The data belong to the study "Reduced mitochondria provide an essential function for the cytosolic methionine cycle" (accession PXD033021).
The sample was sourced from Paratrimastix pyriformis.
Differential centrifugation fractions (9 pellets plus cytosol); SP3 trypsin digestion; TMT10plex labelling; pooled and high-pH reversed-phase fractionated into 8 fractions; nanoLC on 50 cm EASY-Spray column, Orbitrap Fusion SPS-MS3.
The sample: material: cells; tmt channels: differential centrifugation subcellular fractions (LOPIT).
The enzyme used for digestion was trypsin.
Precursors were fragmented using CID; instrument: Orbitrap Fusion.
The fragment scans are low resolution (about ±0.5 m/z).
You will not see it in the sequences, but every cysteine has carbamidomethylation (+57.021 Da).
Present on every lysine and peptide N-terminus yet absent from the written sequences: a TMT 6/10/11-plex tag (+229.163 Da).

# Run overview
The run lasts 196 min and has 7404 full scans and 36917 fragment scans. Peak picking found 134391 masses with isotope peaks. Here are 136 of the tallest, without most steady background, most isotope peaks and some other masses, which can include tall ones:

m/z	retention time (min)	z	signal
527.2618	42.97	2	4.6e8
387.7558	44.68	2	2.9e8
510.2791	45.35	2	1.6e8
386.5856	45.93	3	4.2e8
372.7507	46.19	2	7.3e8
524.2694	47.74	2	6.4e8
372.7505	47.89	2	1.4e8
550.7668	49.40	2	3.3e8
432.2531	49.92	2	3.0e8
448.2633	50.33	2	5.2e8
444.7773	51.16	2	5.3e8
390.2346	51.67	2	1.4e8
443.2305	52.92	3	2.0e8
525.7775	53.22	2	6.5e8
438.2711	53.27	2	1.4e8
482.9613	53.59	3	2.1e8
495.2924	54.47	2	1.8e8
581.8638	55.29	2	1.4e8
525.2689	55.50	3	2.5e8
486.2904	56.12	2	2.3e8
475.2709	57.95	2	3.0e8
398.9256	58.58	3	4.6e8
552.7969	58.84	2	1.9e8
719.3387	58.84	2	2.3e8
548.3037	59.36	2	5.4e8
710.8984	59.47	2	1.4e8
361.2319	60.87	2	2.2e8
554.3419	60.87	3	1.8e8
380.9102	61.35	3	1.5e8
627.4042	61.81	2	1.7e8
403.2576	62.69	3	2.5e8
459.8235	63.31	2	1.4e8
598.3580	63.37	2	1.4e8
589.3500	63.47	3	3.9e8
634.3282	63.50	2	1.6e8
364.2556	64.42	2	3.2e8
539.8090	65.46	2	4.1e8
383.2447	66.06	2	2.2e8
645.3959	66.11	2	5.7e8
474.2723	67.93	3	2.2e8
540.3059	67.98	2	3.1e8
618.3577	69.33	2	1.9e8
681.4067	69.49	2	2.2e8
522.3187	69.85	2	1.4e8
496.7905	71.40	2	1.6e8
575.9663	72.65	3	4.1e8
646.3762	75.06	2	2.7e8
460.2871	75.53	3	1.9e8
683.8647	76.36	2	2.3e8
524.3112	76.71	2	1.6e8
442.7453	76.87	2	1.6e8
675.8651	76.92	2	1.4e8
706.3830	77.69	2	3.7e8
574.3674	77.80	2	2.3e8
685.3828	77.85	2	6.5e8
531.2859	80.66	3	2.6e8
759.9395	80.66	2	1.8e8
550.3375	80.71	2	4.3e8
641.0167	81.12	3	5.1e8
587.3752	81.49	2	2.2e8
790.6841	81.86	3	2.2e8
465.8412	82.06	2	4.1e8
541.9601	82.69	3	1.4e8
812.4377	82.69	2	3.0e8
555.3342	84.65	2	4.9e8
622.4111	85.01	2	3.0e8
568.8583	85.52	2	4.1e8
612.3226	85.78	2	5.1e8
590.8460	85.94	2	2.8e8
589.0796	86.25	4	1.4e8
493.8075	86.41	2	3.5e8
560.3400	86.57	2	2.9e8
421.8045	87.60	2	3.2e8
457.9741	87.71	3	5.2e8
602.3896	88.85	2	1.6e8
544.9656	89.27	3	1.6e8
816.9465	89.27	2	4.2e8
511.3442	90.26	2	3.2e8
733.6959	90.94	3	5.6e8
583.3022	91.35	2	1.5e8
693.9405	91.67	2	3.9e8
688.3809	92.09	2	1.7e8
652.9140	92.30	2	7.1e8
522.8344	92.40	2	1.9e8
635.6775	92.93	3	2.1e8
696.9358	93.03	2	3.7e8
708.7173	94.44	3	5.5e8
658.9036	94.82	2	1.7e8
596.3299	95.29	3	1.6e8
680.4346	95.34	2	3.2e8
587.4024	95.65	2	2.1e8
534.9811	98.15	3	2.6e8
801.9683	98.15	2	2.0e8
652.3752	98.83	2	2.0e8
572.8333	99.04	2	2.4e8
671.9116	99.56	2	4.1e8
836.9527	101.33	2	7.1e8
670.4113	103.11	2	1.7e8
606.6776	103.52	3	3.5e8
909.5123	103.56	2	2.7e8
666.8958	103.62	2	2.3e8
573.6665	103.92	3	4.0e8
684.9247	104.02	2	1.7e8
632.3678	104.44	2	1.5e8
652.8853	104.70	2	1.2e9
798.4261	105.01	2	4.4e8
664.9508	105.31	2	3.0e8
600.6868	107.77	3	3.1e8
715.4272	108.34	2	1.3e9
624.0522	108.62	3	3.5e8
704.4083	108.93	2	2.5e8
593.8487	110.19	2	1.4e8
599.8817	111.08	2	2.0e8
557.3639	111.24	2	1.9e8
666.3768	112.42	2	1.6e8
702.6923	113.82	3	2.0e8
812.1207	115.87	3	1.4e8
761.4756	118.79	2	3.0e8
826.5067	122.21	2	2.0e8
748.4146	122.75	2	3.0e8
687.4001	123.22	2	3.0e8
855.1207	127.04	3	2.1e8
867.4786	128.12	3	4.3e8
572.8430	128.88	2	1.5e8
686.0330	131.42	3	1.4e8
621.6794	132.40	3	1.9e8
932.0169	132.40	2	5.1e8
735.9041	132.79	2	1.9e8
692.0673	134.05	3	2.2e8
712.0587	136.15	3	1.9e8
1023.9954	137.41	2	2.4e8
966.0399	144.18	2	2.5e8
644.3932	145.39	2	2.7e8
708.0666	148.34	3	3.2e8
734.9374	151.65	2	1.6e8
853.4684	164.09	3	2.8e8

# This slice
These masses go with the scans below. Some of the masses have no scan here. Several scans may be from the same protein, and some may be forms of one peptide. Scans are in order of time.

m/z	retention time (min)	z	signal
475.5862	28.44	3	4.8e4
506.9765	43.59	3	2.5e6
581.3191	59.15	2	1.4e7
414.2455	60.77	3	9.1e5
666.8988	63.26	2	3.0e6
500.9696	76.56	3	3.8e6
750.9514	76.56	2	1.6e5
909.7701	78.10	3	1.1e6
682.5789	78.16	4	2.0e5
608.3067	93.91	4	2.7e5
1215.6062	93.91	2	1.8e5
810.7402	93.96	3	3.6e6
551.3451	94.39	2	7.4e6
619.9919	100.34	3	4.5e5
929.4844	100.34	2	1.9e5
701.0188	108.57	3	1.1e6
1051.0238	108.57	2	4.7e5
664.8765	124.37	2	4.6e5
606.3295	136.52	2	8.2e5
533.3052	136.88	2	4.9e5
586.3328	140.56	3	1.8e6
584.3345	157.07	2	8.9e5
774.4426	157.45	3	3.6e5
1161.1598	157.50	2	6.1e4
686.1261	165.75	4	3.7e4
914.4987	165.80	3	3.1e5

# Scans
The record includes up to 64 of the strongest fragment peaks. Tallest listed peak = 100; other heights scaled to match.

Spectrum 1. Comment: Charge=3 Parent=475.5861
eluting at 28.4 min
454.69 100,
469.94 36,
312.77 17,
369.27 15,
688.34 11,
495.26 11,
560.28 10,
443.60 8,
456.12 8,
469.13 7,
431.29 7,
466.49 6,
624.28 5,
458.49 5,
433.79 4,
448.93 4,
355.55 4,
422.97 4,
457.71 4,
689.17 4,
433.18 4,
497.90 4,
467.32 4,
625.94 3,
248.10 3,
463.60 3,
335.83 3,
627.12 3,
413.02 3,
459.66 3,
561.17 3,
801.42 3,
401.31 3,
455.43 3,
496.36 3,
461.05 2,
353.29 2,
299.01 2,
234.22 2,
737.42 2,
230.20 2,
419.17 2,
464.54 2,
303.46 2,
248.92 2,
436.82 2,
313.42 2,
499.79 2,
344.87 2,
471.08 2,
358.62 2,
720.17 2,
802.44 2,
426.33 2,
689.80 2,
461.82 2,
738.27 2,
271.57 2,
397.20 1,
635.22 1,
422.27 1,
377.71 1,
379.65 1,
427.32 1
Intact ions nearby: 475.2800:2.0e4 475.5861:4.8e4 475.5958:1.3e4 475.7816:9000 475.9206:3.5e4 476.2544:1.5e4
Interpretation: QHELQEQQR - very strong, 99%
Fragment annotation: 469.94 = p-H2O^3 | 312.77 = b3^2 | 369.27 = b4^2 | 688.34 = y5 | 495.26 = b2 | 560.28 = y4 | 431.29 = y3 | 624.28 = b3 | 689.17 = y5 iso1 | 497.90 = b6^2 | 625.94 = b8^2 | 561.17 = y4 iso1 | 801.42 = y6 | 401.31 = y6^2 | 496.36 = b2 iso1 | 737.42 = b4 | 802.44 = y6 iso1

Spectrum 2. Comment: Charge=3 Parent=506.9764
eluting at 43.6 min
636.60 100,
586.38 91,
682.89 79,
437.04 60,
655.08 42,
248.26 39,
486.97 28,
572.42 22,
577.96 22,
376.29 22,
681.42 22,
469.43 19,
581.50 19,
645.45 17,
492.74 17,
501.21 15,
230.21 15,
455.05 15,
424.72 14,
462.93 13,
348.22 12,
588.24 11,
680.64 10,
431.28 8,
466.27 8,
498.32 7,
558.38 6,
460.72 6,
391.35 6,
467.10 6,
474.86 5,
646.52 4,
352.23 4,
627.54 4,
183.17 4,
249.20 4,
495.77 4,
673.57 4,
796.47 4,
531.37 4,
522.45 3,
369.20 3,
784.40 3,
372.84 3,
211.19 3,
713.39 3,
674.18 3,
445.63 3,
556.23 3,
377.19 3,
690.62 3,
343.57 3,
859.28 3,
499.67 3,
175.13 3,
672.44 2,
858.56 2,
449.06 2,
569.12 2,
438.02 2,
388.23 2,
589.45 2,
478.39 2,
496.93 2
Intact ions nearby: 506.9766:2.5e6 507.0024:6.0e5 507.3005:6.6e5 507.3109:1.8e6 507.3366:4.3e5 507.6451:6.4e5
Interpretation: no confident match

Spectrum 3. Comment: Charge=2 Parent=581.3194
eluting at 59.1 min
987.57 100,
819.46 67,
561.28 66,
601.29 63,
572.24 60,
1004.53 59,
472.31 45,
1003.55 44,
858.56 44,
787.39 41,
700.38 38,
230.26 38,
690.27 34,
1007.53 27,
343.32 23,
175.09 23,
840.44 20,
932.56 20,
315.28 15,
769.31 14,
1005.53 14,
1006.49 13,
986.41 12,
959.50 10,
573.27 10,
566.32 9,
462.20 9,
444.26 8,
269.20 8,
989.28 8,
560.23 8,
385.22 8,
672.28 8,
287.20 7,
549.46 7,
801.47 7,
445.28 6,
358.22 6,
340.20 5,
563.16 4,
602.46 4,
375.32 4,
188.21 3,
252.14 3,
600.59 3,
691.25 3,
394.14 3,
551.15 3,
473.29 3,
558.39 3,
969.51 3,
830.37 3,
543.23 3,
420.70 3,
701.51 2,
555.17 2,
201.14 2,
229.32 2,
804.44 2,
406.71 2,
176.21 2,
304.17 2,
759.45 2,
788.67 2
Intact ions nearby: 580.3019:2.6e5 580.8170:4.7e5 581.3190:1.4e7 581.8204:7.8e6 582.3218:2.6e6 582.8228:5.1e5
Interpretation: IEEVSAER - very strong, 99%
Fragment annotation: 987.57 = b7 | 819.46 = y7 | 561.28 = y5 | 601.29 = b3 | 572.24 = p-H2O^2 | 472.31 = b2 | 858.56 = b6 | 787.39 = b5 | 700.38 = b4 | 690.27 = y6 | 343.32 = b1 | 175.09 = y1 | 840.44 = b6-H2O | 315.28 = a1 | 769.31 = b5-H2O | 959.50 = a7 | 462.20 = y4 | 444.26 = a2 | 672.28 = y6-H2O | 287.20 = y2-NH3 | 358.22 = y3-NH3 | 602.46 = b3 iso1 | 375.32 = y3 | 691.25 = y6 iso1 | 473.29 = b2 iso1 | 969.51 = b7-H2O | 543.23 = y5-H2O | 701.51 = b4 iso1 | 304.17 = y2 | 759.45 = a5

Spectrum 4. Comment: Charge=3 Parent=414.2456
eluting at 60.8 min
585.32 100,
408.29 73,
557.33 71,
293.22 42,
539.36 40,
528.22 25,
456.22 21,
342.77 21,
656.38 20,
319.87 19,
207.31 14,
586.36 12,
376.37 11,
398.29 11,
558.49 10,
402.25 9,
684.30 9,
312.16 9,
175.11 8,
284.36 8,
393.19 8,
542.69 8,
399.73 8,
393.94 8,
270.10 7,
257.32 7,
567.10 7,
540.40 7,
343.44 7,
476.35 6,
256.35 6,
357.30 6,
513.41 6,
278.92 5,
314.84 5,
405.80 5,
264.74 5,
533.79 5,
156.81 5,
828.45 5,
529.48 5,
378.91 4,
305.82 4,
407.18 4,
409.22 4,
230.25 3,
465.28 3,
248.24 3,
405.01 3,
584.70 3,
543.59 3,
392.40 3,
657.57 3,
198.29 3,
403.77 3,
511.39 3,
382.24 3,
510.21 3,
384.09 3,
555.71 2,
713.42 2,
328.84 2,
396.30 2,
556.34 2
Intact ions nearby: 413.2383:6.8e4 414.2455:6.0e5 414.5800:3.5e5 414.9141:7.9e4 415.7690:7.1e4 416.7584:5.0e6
Interpretation: ILTVGDTHR - very strong, 99%
Fragment annotation: 585.32 = y5 | 408.29 = p-H2O^3 | 557.33 = b3 | 293.22 = y5^2 | 539.36 = b3-H2O | 528.22 = y4 | 456.22 = b2 or b7-H2O^2 | 342.77 = y6^2 | 656.38 = b4 | 319.87 = b4-H2O^2 | 207.31 = y3^2 | 586.36 = y5 iso1 | 558.49 = b3 iso1 | 684.30 = y6 | 312.16 = y2 | 175.11 = y1 | 393.19 = y7^2 | 540.40 = b3-H2O iso1 | 264.74 = y4^2 | 533.79 = b8^2 | 828.45 = b6 | 465.28 = b7^2 | 657.57 = b4 iso1 | 510.21 = y4-H2O | 713.42 = b5

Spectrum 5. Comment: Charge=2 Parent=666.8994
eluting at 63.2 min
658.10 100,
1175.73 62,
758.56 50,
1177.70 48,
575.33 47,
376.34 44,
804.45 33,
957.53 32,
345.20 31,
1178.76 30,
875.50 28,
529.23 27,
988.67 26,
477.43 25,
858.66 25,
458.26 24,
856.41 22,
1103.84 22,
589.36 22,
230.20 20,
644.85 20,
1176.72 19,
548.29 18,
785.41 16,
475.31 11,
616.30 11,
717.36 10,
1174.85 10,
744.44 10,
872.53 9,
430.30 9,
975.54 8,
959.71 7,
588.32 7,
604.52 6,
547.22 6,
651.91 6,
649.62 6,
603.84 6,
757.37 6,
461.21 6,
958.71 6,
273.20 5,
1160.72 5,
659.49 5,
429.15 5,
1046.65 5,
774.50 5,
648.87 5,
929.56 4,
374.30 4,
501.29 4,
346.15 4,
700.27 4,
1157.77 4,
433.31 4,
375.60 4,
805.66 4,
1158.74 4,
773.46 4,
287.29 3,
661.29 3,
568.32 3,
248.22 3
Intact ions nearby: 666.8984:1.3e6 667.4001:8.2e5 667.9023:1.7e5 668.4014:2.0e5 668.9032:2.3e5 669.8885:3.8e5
Interpretation: DLASQNVK - very strong, 99%
Fragment annotation: 658.10 = p-H2O^2 | 376.34 = y1 | 804.45 = y5 | 957.53 = b7 | 345.20 = b1 | 875.50 = y6 | 529.23 = b3 | 988.67 = y7 | 458.26 = b2 | 589.36 = y3 | 475.31 = y2 | 616.30 = b4 | 717.36 = y4 | 744.44 = b5 | 430.30 = a2 | 588.32 = a4 | 958.71 = b7 iso1 | 929.56 = a7 | 501.29 = a3

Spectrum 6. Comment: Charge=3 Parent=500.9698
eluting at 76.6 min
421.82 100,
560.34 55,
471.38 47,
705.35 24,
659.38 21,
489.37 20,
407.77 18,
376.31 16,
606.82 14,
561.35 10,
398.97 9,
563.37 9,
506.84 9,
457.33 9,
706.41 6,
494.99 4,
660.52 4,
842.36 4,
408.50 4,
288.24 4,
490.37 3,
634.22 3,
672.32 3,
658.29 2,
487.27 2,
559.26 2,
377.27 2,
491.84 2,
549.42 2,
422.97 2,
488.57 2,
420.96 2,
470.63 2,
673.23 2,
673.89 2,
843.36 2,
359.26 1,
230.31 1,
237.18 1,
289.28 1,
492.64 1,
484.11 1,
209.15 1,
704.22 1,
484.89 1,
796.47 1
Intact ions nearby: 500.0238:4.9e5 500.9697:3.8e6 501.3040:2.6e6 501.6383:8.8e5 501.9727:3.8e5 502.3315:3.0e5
Interpretation: EQFAHVALK - very strong, 99%
Fragment annotation: 421.82 = b5^2 | 560.34 = y3 | 471.38 = b6^2 | 705.35 = b4 | 659.38 = y4 | 489.37 = y2 | 376.31 = y1 | 561.35 = y3 iso1 | 398.97 = y5^2 | 563.37 = b8^2 | 506.84 = b7^2 | 706.41 = b4 iso1 | 494.99 = p-H2O^3 | 660.52 = y4 iso1 | 842.36 = b5 | 490.37 = y2 iso1 | 634.22 = b3 | 487.27 = b2 | 377.27 = y1 iso1 | 843.36 = b5 iso1 | 796.47 = y5

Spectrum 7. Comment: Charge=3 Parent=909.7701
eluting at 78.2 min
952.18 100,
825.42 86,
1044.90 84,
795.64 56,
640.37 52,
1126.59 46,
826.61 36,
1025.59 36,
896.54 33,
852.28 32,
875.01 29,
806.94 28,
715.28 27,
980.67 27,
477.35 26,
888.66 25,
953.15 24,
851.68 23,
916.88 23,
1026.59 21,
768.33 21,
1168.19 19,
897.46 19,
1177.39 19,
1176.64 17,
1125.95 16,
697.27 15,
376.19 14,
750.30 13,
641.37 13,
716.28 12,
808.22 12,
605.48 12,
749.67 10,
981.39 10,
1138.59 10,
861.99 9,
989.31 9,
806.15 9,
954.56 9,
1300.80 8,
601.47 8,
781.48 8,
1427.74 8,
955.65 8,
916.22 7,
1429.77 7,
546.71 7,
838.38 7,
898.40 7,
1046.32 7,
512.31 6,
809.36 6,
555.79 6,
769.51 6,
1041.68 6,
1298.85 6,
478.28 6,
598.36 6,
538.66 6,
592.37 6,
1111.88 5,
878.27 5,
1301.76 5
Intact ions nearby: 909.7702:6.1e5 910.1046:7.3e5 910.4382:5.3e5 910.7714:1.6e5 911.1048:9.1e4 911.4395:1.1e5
Interpretation: CHAVEQSCVECIEAGQYTK - very strong, 99%
Fragment annotation: 952.18 = b14^2 | 825.42 = y5 | 1044.90 = b16^2 | 795.64 = b11^2 | 640.37 = y3 | 826.61 = y5 iso1 | 1025.59 = y7 | 896.54 = y6 | 852.28 = b12^2 | 715.28 = b10^2 | 980.67 = b15^2 | 477.35 = y2 | 916.88 = b13^2 | 1026.59 = y7 iso1 | 768.33 = y4 | 897.46 = y6 iso1 | 1176.64 = b18^2 | 1125.95 = b17^2 | 697.27 = b4 | 376.19 = y1 | 641.37 = y3 iso1 | 1138.59 = y8 | 954.56 = b6 | 601.47 = b8^2 | 1427.74 = y10 | 1429.77 = b10 | 769.51 = y4 iso1 | 1041.68 = b7 | 1298.85 = y9 | 478.28 = y2 iso1 | 598.36 = b3

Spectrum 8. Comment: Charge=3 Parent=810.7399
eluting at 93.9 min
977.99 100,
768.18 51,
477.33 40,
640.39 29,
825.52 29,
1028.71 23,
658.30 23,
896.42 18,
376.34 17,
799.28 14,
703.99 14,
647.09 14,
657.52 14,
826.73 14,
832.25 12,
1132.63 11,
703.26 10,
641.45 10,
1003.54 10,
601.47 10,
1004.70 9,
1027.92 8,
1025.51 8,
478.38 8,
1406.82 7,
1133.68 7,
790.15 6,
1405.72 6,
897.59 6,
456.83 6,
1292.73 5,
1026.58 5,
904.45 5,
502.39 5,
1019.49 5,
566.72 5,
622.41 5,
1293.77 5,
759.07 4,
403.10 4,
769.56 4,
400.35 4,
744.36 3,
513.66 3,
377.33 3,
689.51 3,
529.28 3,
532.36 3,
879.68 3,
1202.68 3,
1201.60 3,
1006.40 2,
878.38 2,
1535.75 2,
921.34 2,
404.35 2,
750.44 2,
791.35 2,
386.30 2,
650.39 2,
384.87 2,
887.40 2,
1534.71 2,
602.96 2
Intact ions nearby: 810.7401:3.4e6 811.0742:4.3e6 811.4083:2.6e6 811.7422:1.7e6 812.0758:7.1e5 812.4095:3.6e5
Compared with scan 7, the neutral mass is about 297.09 Da lighter. The peaks in common include scan 7's y1, y2, y3, y5 and y7. Shifted by that mass, divided by the ion's charge: that scan's b4 to 400.35 (b2 here), b6 to 657.52 (b4 here), b7 to 744.36 (b5 here), b10 to 1132.63 (b8 here), b10^2 to 566.72 (b8^2 here).
Interpretation: AVEQSCVECIEAGQYTK - very strong, 99%
Fragment annotation: 768.18 = b11^2 | 477.33 = y2 | 640.39 = y3 | 825.52 = y5 | 376.34 = y1 | 647.09 = b9^2 | 657.52 = b4 | 832.25 = b13^2 | 1132.63 = b8 | 703.26 = b10^2 | 641.45 = y3 iso1 | 1003.54 = b7 | 1027.92 = b16^2 | 1025.51 = y7 | 478.38 = y2 iso1 | 1133.68 = b8 iso1 | 1405.72 = b10 | 1292.73 = b9 | 1026.58 = y7 iso1 | 904.45 = b6 | 566.72 = b8^2 | 622.41 = y3-H2O | 1293.77 = b9 iso1 | 400.35 = b2 | 744.36 = b5 | 377.33 = y1 iso1 | 529.28 = b3 | 1535.75 = b11 iso1 | 750.44 = y4-H2O | 384.87 = y4^2 | 1534.71 = b11

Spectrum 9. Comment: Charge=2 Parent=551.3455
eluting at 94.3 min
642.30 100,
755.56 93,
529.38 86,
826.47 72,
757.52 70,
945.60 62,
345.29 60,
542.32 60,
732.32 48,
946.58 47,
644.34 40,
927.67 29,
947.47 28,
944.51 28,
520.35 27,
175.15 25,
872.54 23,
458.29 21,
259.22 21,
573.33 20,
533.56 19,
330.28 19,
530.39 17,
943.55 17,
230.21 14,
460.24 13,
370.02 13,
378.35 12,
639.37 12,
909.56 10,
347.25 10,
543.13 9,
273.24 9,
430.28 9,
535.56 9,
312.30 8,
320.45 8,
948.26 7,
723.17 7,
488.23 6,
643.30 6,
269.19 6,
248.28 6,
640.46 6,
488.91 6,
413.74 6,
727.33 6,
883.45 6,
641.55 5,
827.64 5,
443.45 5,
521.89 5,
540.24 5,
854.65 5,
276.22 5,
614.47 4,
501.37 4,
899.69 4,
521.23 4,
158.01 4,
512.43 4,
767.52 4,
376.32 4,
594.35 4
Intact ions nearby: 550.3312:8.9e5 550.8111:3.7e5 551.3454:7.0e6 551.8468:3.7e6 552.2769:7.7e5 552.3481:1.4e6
Interpretation: DLALIATR - very strong, 99%
Fragment annotation: 642.30 = b4 | 755.56 = b5 | 529.38 = b3 | 826.47 = b6 | 757.52 = y7 | 345.29 = b1 | 542.32 = p-H2O^2 | 644.34 = y6 | 927.67 = b7 | 175.15 = y1 | 458.29 = b2 | 259.22 = y2-NH3 | 573.33 = y5 | 330.28 = y3-NH3 | 530.39 = b3 iso1 | 460.24 = y4 | 909.56 = b7-H2O | 347.25 = y3 | 430.28 = a2 | 643.30 = b4 iso1 | 827.64 = b6 iso1 | 276.22 = y2 | 614.47 = a4 | 501.37 = a3 | 899.69 = a7

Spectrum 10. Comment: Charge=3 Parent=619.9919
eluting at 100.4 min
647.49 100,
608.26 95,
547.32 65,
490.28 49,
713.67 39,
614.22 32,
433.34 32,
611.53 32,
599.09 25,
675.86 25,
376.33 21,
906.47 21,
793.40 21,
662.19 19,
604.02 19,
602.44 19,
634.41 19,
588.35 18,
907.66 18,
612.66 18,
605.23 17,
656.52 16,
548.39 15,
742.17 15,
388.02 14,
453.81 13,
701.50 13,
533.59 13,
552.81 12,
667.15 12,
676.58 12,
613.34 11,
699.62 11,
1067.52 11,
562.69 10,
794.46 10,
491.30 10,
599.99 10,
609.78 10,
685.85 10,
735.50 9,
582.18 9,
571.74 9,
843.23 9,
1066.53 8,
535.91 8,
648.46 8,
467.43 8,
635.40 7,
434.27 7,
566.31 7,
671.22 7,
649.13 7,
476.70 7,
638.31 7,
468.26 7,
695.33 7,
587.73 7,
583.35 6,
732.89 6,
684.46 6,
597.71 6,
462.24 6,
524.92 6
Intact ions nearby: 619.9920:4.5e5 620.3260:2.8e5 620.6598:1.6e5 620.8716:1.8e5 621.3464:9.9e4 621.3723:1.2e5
Interpretation: GEFVMICGTSGGGK - very strong, 99%
Fragment annotation: 647.49 = b10-H2O^2 | 547.32 = y4 | 490.28 = y3 | 713.67 = b12^2 | 614.22 = p-H2O^3 | 433.34 = y2 | 599.09 = y10^2 | 675.86 = b11-H2O^2 | 376.33 = y1 | 906.47 = b6 | 793.40 = b5 | 604.02 = b9-H2O^2 | 634.41 = y5 | 656.52 = b10^2 | 548.39 = y4 iso1 | 742.17 = b13^2 | 533.59 = y9^2 or b7^2 | 794.46 = b5 iso1 | 491.30 = y3 iso1 | 735.50 = y6 | 1066.53 = b7 | 635.40 = y5 iso1 | 434.27 = y2 iso1 | 476.70 = y8^2 | 732.89 = b13-H2O^2

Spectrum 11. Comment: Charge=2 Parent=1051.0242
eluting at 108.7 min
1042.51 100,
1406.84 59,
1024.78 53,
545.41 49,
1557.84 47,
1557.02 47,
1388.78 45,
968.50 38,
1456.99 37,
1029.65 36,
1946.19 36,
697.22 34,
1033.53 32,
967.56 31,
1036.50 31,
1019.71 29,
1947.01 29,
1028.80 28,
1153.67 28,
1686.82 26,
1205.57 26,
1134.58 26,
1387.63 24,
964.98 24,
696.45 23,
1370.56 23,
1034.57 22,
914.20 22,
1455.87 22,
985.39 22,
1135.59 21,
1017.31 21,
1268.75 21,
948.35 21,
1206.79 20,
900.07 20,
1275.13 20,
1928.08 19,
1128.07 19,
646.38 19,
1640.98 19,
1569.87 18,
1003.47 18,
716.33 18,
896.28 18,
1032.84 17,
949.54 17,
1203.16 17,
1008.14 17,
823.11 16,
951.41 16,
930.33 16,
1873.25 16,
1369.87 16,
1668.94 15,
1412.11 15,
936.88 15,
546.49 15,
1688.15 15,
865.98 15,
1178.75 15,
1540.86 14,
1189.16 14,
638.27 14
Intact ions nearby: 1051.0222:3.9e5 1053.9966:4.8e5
Interpretation: GEETSTNSVASIYAWTR - strong, 90%
Fragment annotation: 1042.51 = p-H2O^2 | 545.41 = b3 | 1557.84 = y14 iso1 | 1557.02 = y14 | 1388.78 = b12-NH3 | 967.56 = y8 | 1153.67 = y10 | 1205.57 = b10 | 1134.58 = b9 | 696.45 = y5 | 1455.87 = y13 | 1135.59 = b9 iso1 | 646.38 = b4 | 546.49 = b3 iso1 | 1540.86 = a13

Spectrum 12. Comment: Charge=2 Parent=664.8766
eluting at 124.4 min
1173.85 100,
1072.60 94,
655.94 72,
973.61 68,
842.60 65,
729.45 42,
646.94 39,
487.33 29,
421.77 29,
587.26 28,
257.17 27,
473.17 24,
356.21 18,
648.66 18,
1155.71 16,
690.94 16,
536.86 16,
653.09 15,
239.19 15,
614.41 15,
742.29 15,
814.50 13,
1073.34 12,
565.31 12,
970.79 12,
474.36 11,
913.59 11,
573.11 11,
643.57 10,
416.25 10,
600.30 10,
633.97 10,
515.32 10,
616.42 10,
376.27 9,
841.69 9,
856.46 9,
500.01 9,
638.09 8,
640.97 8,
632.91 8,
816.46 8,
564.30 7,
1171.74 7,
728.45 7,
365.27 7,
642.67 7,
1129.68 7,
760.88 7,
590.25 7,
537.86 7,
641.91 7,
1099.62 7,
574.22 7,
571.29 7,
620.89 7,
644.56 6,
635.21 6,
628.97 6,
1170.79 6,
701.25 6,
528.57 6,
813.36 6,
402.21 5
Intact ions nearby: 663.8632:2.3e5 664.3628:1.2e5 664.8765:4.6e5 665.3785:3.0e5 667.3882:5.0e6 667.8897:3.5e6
Interpretation: DGITLLMVTH - very strong, 99%
Fragment annotation: 1173.85 = b9 | 1072.60 = b8 | 655.94 = p-H2O^2 | 973.61 = b7 | 842.60 = b6 | 729.45 = b5 | 487.33 = y4 or a3 | 257.17 = y2 | 356.21 = y3 | 1155.71 = b9-H2O | 239.19 = y2-H2O | 814.50 = y7 | 600.30 = y5 | 515.32 = b3 | 616.42 = b4 | 402.21 = b2

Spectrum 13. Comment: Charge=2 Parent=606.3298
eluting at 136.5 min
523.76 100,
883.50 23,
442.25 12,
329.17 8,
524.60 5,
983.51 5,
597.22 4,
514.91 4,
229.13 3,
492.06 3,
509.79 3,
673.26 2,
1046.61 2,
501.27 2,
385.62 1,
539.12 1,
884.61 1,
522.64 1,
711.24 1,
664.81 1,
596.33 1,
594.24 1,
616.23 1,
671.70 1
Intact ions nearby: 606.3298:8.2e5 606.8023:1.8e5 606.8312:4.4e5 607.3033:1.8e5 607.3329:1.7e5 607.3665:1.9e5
Interpretation: AVTDGPLYF - very strong, 99%
Fragment annotation: 883.50 = b7 | 442.25 = y3 | 329.17 = y2 | 597.22 = p-H2O^2 | 673.26 = b5 | 1046.61 = b8 | 884.61 = b7 iso1

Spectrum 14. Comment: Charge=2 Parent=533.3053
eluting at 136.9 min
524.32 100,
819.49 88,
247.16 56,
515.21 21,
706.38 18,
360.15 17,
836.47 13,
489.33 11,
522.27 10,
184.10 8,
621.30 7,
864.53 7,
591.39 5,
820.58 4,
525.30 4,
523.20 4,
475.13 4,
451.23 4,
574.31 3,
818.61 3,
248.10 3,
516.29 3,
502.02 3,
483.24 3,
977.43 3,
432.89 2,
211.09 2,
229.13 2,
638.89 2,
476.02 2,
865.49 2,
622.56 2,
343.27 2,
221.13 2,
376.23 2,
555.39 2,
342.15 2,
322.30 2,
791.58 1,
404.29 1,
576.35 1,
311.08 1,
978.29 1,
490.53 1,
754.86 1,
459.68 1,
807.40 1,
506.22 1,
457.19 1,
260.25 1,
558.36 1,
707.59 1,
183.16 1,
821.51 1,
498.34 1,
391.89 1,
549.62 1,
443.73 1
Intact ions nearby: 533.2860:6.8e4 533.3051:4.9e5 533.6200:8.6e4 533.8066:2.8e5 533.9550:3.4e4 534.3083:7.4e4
Interpretation: none found

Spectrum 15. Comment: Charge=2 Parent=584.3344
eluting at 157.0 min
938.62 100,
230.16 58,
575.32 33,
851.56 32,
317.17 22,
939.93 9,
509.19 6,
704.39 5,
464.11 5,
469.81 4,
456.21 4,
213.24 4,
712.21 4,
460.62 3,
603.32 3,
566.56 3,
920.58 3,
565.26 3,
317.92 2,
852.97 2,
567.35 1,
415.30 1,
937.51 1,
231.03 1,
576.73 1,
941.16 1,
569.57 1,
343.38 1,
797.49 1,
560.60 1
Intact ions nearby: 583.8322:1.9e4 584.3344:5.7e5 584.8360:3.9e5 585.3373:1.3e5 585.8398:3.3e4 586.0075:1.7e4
Interpretation: LIFTFSPN - very strong, 99%
Fragment annotation: 938.62 = b6 | 230.16 = y2 | 851.56 = b5 | 317.17 = y3 | 704.39 = b4 | 464.11 = y4 | 456.21 = b2 | 213.24 = y2-NH3 | 712.21 = y6 | 603.32 = b3 | 920.58 = b6-H2O | 565.26 = y5

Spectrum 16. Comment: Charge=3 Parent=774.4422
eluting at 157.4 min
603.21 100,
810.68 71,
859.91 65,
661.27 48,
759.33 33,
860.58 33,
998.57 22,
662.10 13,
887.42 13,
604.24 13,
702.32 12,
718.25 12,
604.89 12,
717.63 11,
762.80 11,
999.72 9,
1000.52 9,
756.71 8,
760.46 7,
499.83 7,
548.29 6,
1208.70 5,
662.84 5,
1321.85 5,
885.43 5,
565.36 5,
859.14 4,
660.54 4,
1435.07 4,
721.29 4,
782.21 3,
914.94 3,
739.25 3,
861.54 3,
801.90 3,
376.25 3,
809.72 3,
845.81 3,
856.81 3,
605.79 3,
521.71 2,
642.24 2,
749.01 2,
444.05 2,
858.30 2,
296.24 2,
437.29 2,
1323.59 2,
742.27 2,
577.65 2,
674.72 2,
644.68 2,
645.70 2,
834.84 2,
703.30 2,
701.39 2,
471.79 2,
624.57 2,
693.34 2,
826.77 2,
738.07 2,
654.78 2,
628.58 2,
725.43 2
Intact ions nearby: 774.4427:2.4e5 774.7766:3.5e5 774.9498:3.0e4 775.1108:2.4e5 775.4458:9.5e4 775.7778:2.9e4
Interpretation: AIENVELPLILQGVPMAER - very strong, 99%
Fragment annotation: 603.21 = y5 | 810.68 = b13^2 | 859.91 = b14^2 | 661.27 = b10^2 | 759.33 = y7 | 998.57 = b7 | 887.42 = y8 | 604.24 = y5 iso1 | 702.32 = y6 | 718.25 = b11^2 | 604.89 = b9^2 or y11-H2O^2 | 999.72 = b7 iso1 | 760.46 = y7 iso1 | 1208.70 = b9 | 1321.85 = b10 | 885.43 = b6 | 782.21 = b12^2 | 1323.59 = y12 | 703.30 = y6 iso1

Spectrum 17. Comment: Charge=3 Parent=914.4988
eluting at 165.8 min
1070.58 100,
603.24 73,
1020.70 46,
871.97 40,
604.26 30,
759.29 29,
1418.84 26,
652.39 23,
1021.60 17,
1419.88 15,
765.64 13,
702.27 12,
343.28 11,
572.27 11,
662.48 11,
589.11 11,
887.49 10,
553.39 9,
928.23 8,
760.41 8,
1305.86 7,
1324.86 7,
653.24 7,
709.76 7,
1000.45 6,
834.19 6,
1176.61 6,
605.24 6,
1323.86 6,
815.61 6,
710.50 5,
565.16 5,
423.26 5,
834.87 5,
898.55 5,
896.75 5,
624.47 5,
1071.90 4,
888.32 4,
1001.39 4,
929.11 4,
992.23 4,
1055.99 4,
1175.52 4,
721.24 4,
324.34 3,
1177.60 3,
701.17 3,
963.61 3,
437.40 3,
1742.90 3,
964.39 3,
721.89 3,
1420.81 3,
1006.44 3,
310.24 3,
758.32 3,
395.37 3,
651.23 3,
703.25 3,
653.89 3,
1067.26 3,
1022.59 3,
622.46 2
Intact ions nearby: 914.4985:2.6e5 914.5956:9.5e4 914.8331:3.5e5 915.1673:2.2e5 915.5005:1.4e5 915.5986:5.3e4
Compared with scan 16, the neutral mass is about 420.17 Da heavier. Shared peaks include that scan's y5, y6, y7 and y8. Moved by the same mass, divided by the ion's charge: scan 16's b11^2 to 928.23 (b15^2 here), b12^2 to 992.23 (b16^2 here), b13^2 to 1020.70 (b17^2 here).
Interpretation: STMTAIENVELPLILQGVPMAER - very strong, 99%
Fragment annotation: 1070.58 = b18^2 | 603.24 = y5 | 1020.70 = b17^2 | 871.97 = b14^2 | 604.26 = y5 iso1 | 759.29 = y7 | 1418.84 = b11 or y13-H2O | 702.27 = y6 | 662.48 = y12^2 | 589.11 = b9^2 | 887.49 = y8 | 928.23 = b15^2 | 760.41 = y7 iso1 | 1000.45 = y9 | 1176.61 = b9 | 888.32 = y8 iso1 | 1001.39 = y9 iso1 | 992.23 = b16^2 | 721.24 = b5 | 1177.60 = b9 iso1 | 758.32 = b12^2

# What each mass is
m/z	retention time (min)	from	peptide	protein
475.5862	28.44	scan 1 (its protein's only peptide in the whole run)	QHELQEQQR	Zinc finger protein 36 family 3 protein (A0ABQ8UD03) (rests on one peptide)
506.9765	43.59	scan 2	no label	-
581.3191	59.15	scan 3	IEEVSAER	ABC transporter H family member 2 (A0ABQ8UHH4)
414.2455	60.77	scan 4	ILTVGDTHR	Phosphorylase superfamily protein (A0ABQ8UQ64)
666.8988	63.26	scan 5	DLASQNVK	Uncharacterized protein (A0ABQ8UE69)
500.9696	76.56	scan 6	EQFAHVALK	Uncharacterized protein (A0ABQ8UE69)
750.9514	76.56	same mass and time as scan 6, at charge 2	EQFAHVALK	Uncharacterized protein (A0ABQ8UE69)
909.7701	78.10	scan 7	CHAVEQSCVECIEAGQYTK	Isocitrate dehydrogenase [NADP] (A0ABQ8USP9)
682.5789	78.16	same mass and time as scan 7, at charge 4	CHAVEQSCVECIEAGQYTK	Isocitrate dehydrogenase [NADP] (A0ABQ8USP9)
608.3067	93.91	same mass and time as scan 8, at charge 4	AVEQSCVECIEAGQYTK	Isocitrate dehydrogenase [NADP] (A0ABQ8USP9)
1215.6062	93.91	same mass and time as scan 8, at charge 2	AVEQSCVECIEAGQYTK	Isocitrate dehydrogenase [NADP] (A0ABQ8USP9)
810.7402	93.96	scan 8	AVEQSCVECIEAGQYTK	Isocitrate dehydrogenase [NADP] (A0ABQ8USP9)
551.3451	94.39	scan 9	DLALIATR	Isocitrate dehydrogenase [NADP] (A0ABQ8USP9)
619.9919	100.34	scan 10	GEFVMICGTSGGGK	ABC transporter H family member 2 (A0ABQ8UHH4)
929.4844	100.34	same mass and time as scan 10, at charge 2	GEFVMICGTSGGGK	ABC transporter H family member 2 (A0ABQ8UHH4)
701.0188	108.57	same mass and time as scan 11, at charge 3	GEETSTNSVASIYAWTR	Isocitrate dehydrogenase [NADP] (A0ABQ8USP9)
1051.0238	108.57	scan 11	GEETSTNSVASIYAWTR	Isocitrate dehydrogenase [NADP] (A0ABQ8USP9)
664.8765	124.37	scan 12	DGITLLMVTH	ABC transporter H family member 2 (A0ABQ8UHH4)
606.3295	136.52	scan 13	AVTDGPLYF	Phosphorylase superfamily protein (A0ABQ8UQ64)
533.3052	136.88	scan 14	no label	-
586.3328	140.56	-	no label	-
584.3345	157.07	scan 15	LIFTFSPN	Uncharacterized protein (A0ABQ8UE69)
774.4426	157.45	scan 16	AIENVELPLILQGVPMAER	ABC transporter H family member 2 (A0ABQ8UHH4)
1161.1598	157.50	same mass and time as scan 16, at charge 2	AIENVELPLILQGVPMAER	ABC transporter H family member 2 (A0ABQ8UHH4)
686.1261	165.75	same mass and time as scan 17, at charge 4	STMTAIENVELPLILQGVPMAER	ABC transporter H family member 2 (A0ABQ8UHH4)
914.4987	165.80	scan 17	STMTAIENVELPLILQGVPMAER	ABC transporter H family member 2 (A0ABQ8UHH4)

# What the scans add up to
- Scans 3, 10, 12, 16 and 17: 5 peptides of ABC transporter H family member 2 (PAPYR_7262, A0ABQ8UHH4). These scans cover residues 75-88, 141-163, 236-245 and 267-274 of its 880 residues.
- Scans 4 and 13: 2 peptides of Phosphorylase superfamily protein (PAPYR_2358, A0ABQ8UQ64). These scans cover residues 32-40 and 93-101 of its 299 residues.
- Scans 5, 6 and 15: 3 peptides of Uncharacterized protein (PAPYR_8357, A0ABQ8UE69). These scans cover residues 128-135 and 531-547 of its 1000 residues.
- Scans 7, 8, 9 and 11: 4 peptides of Isocitrate dehydrogenase [NADP] (PAPYR_1538, A0ABQ8USP9). These scans cover residues 323-339 and 357-383 of its 415 residues.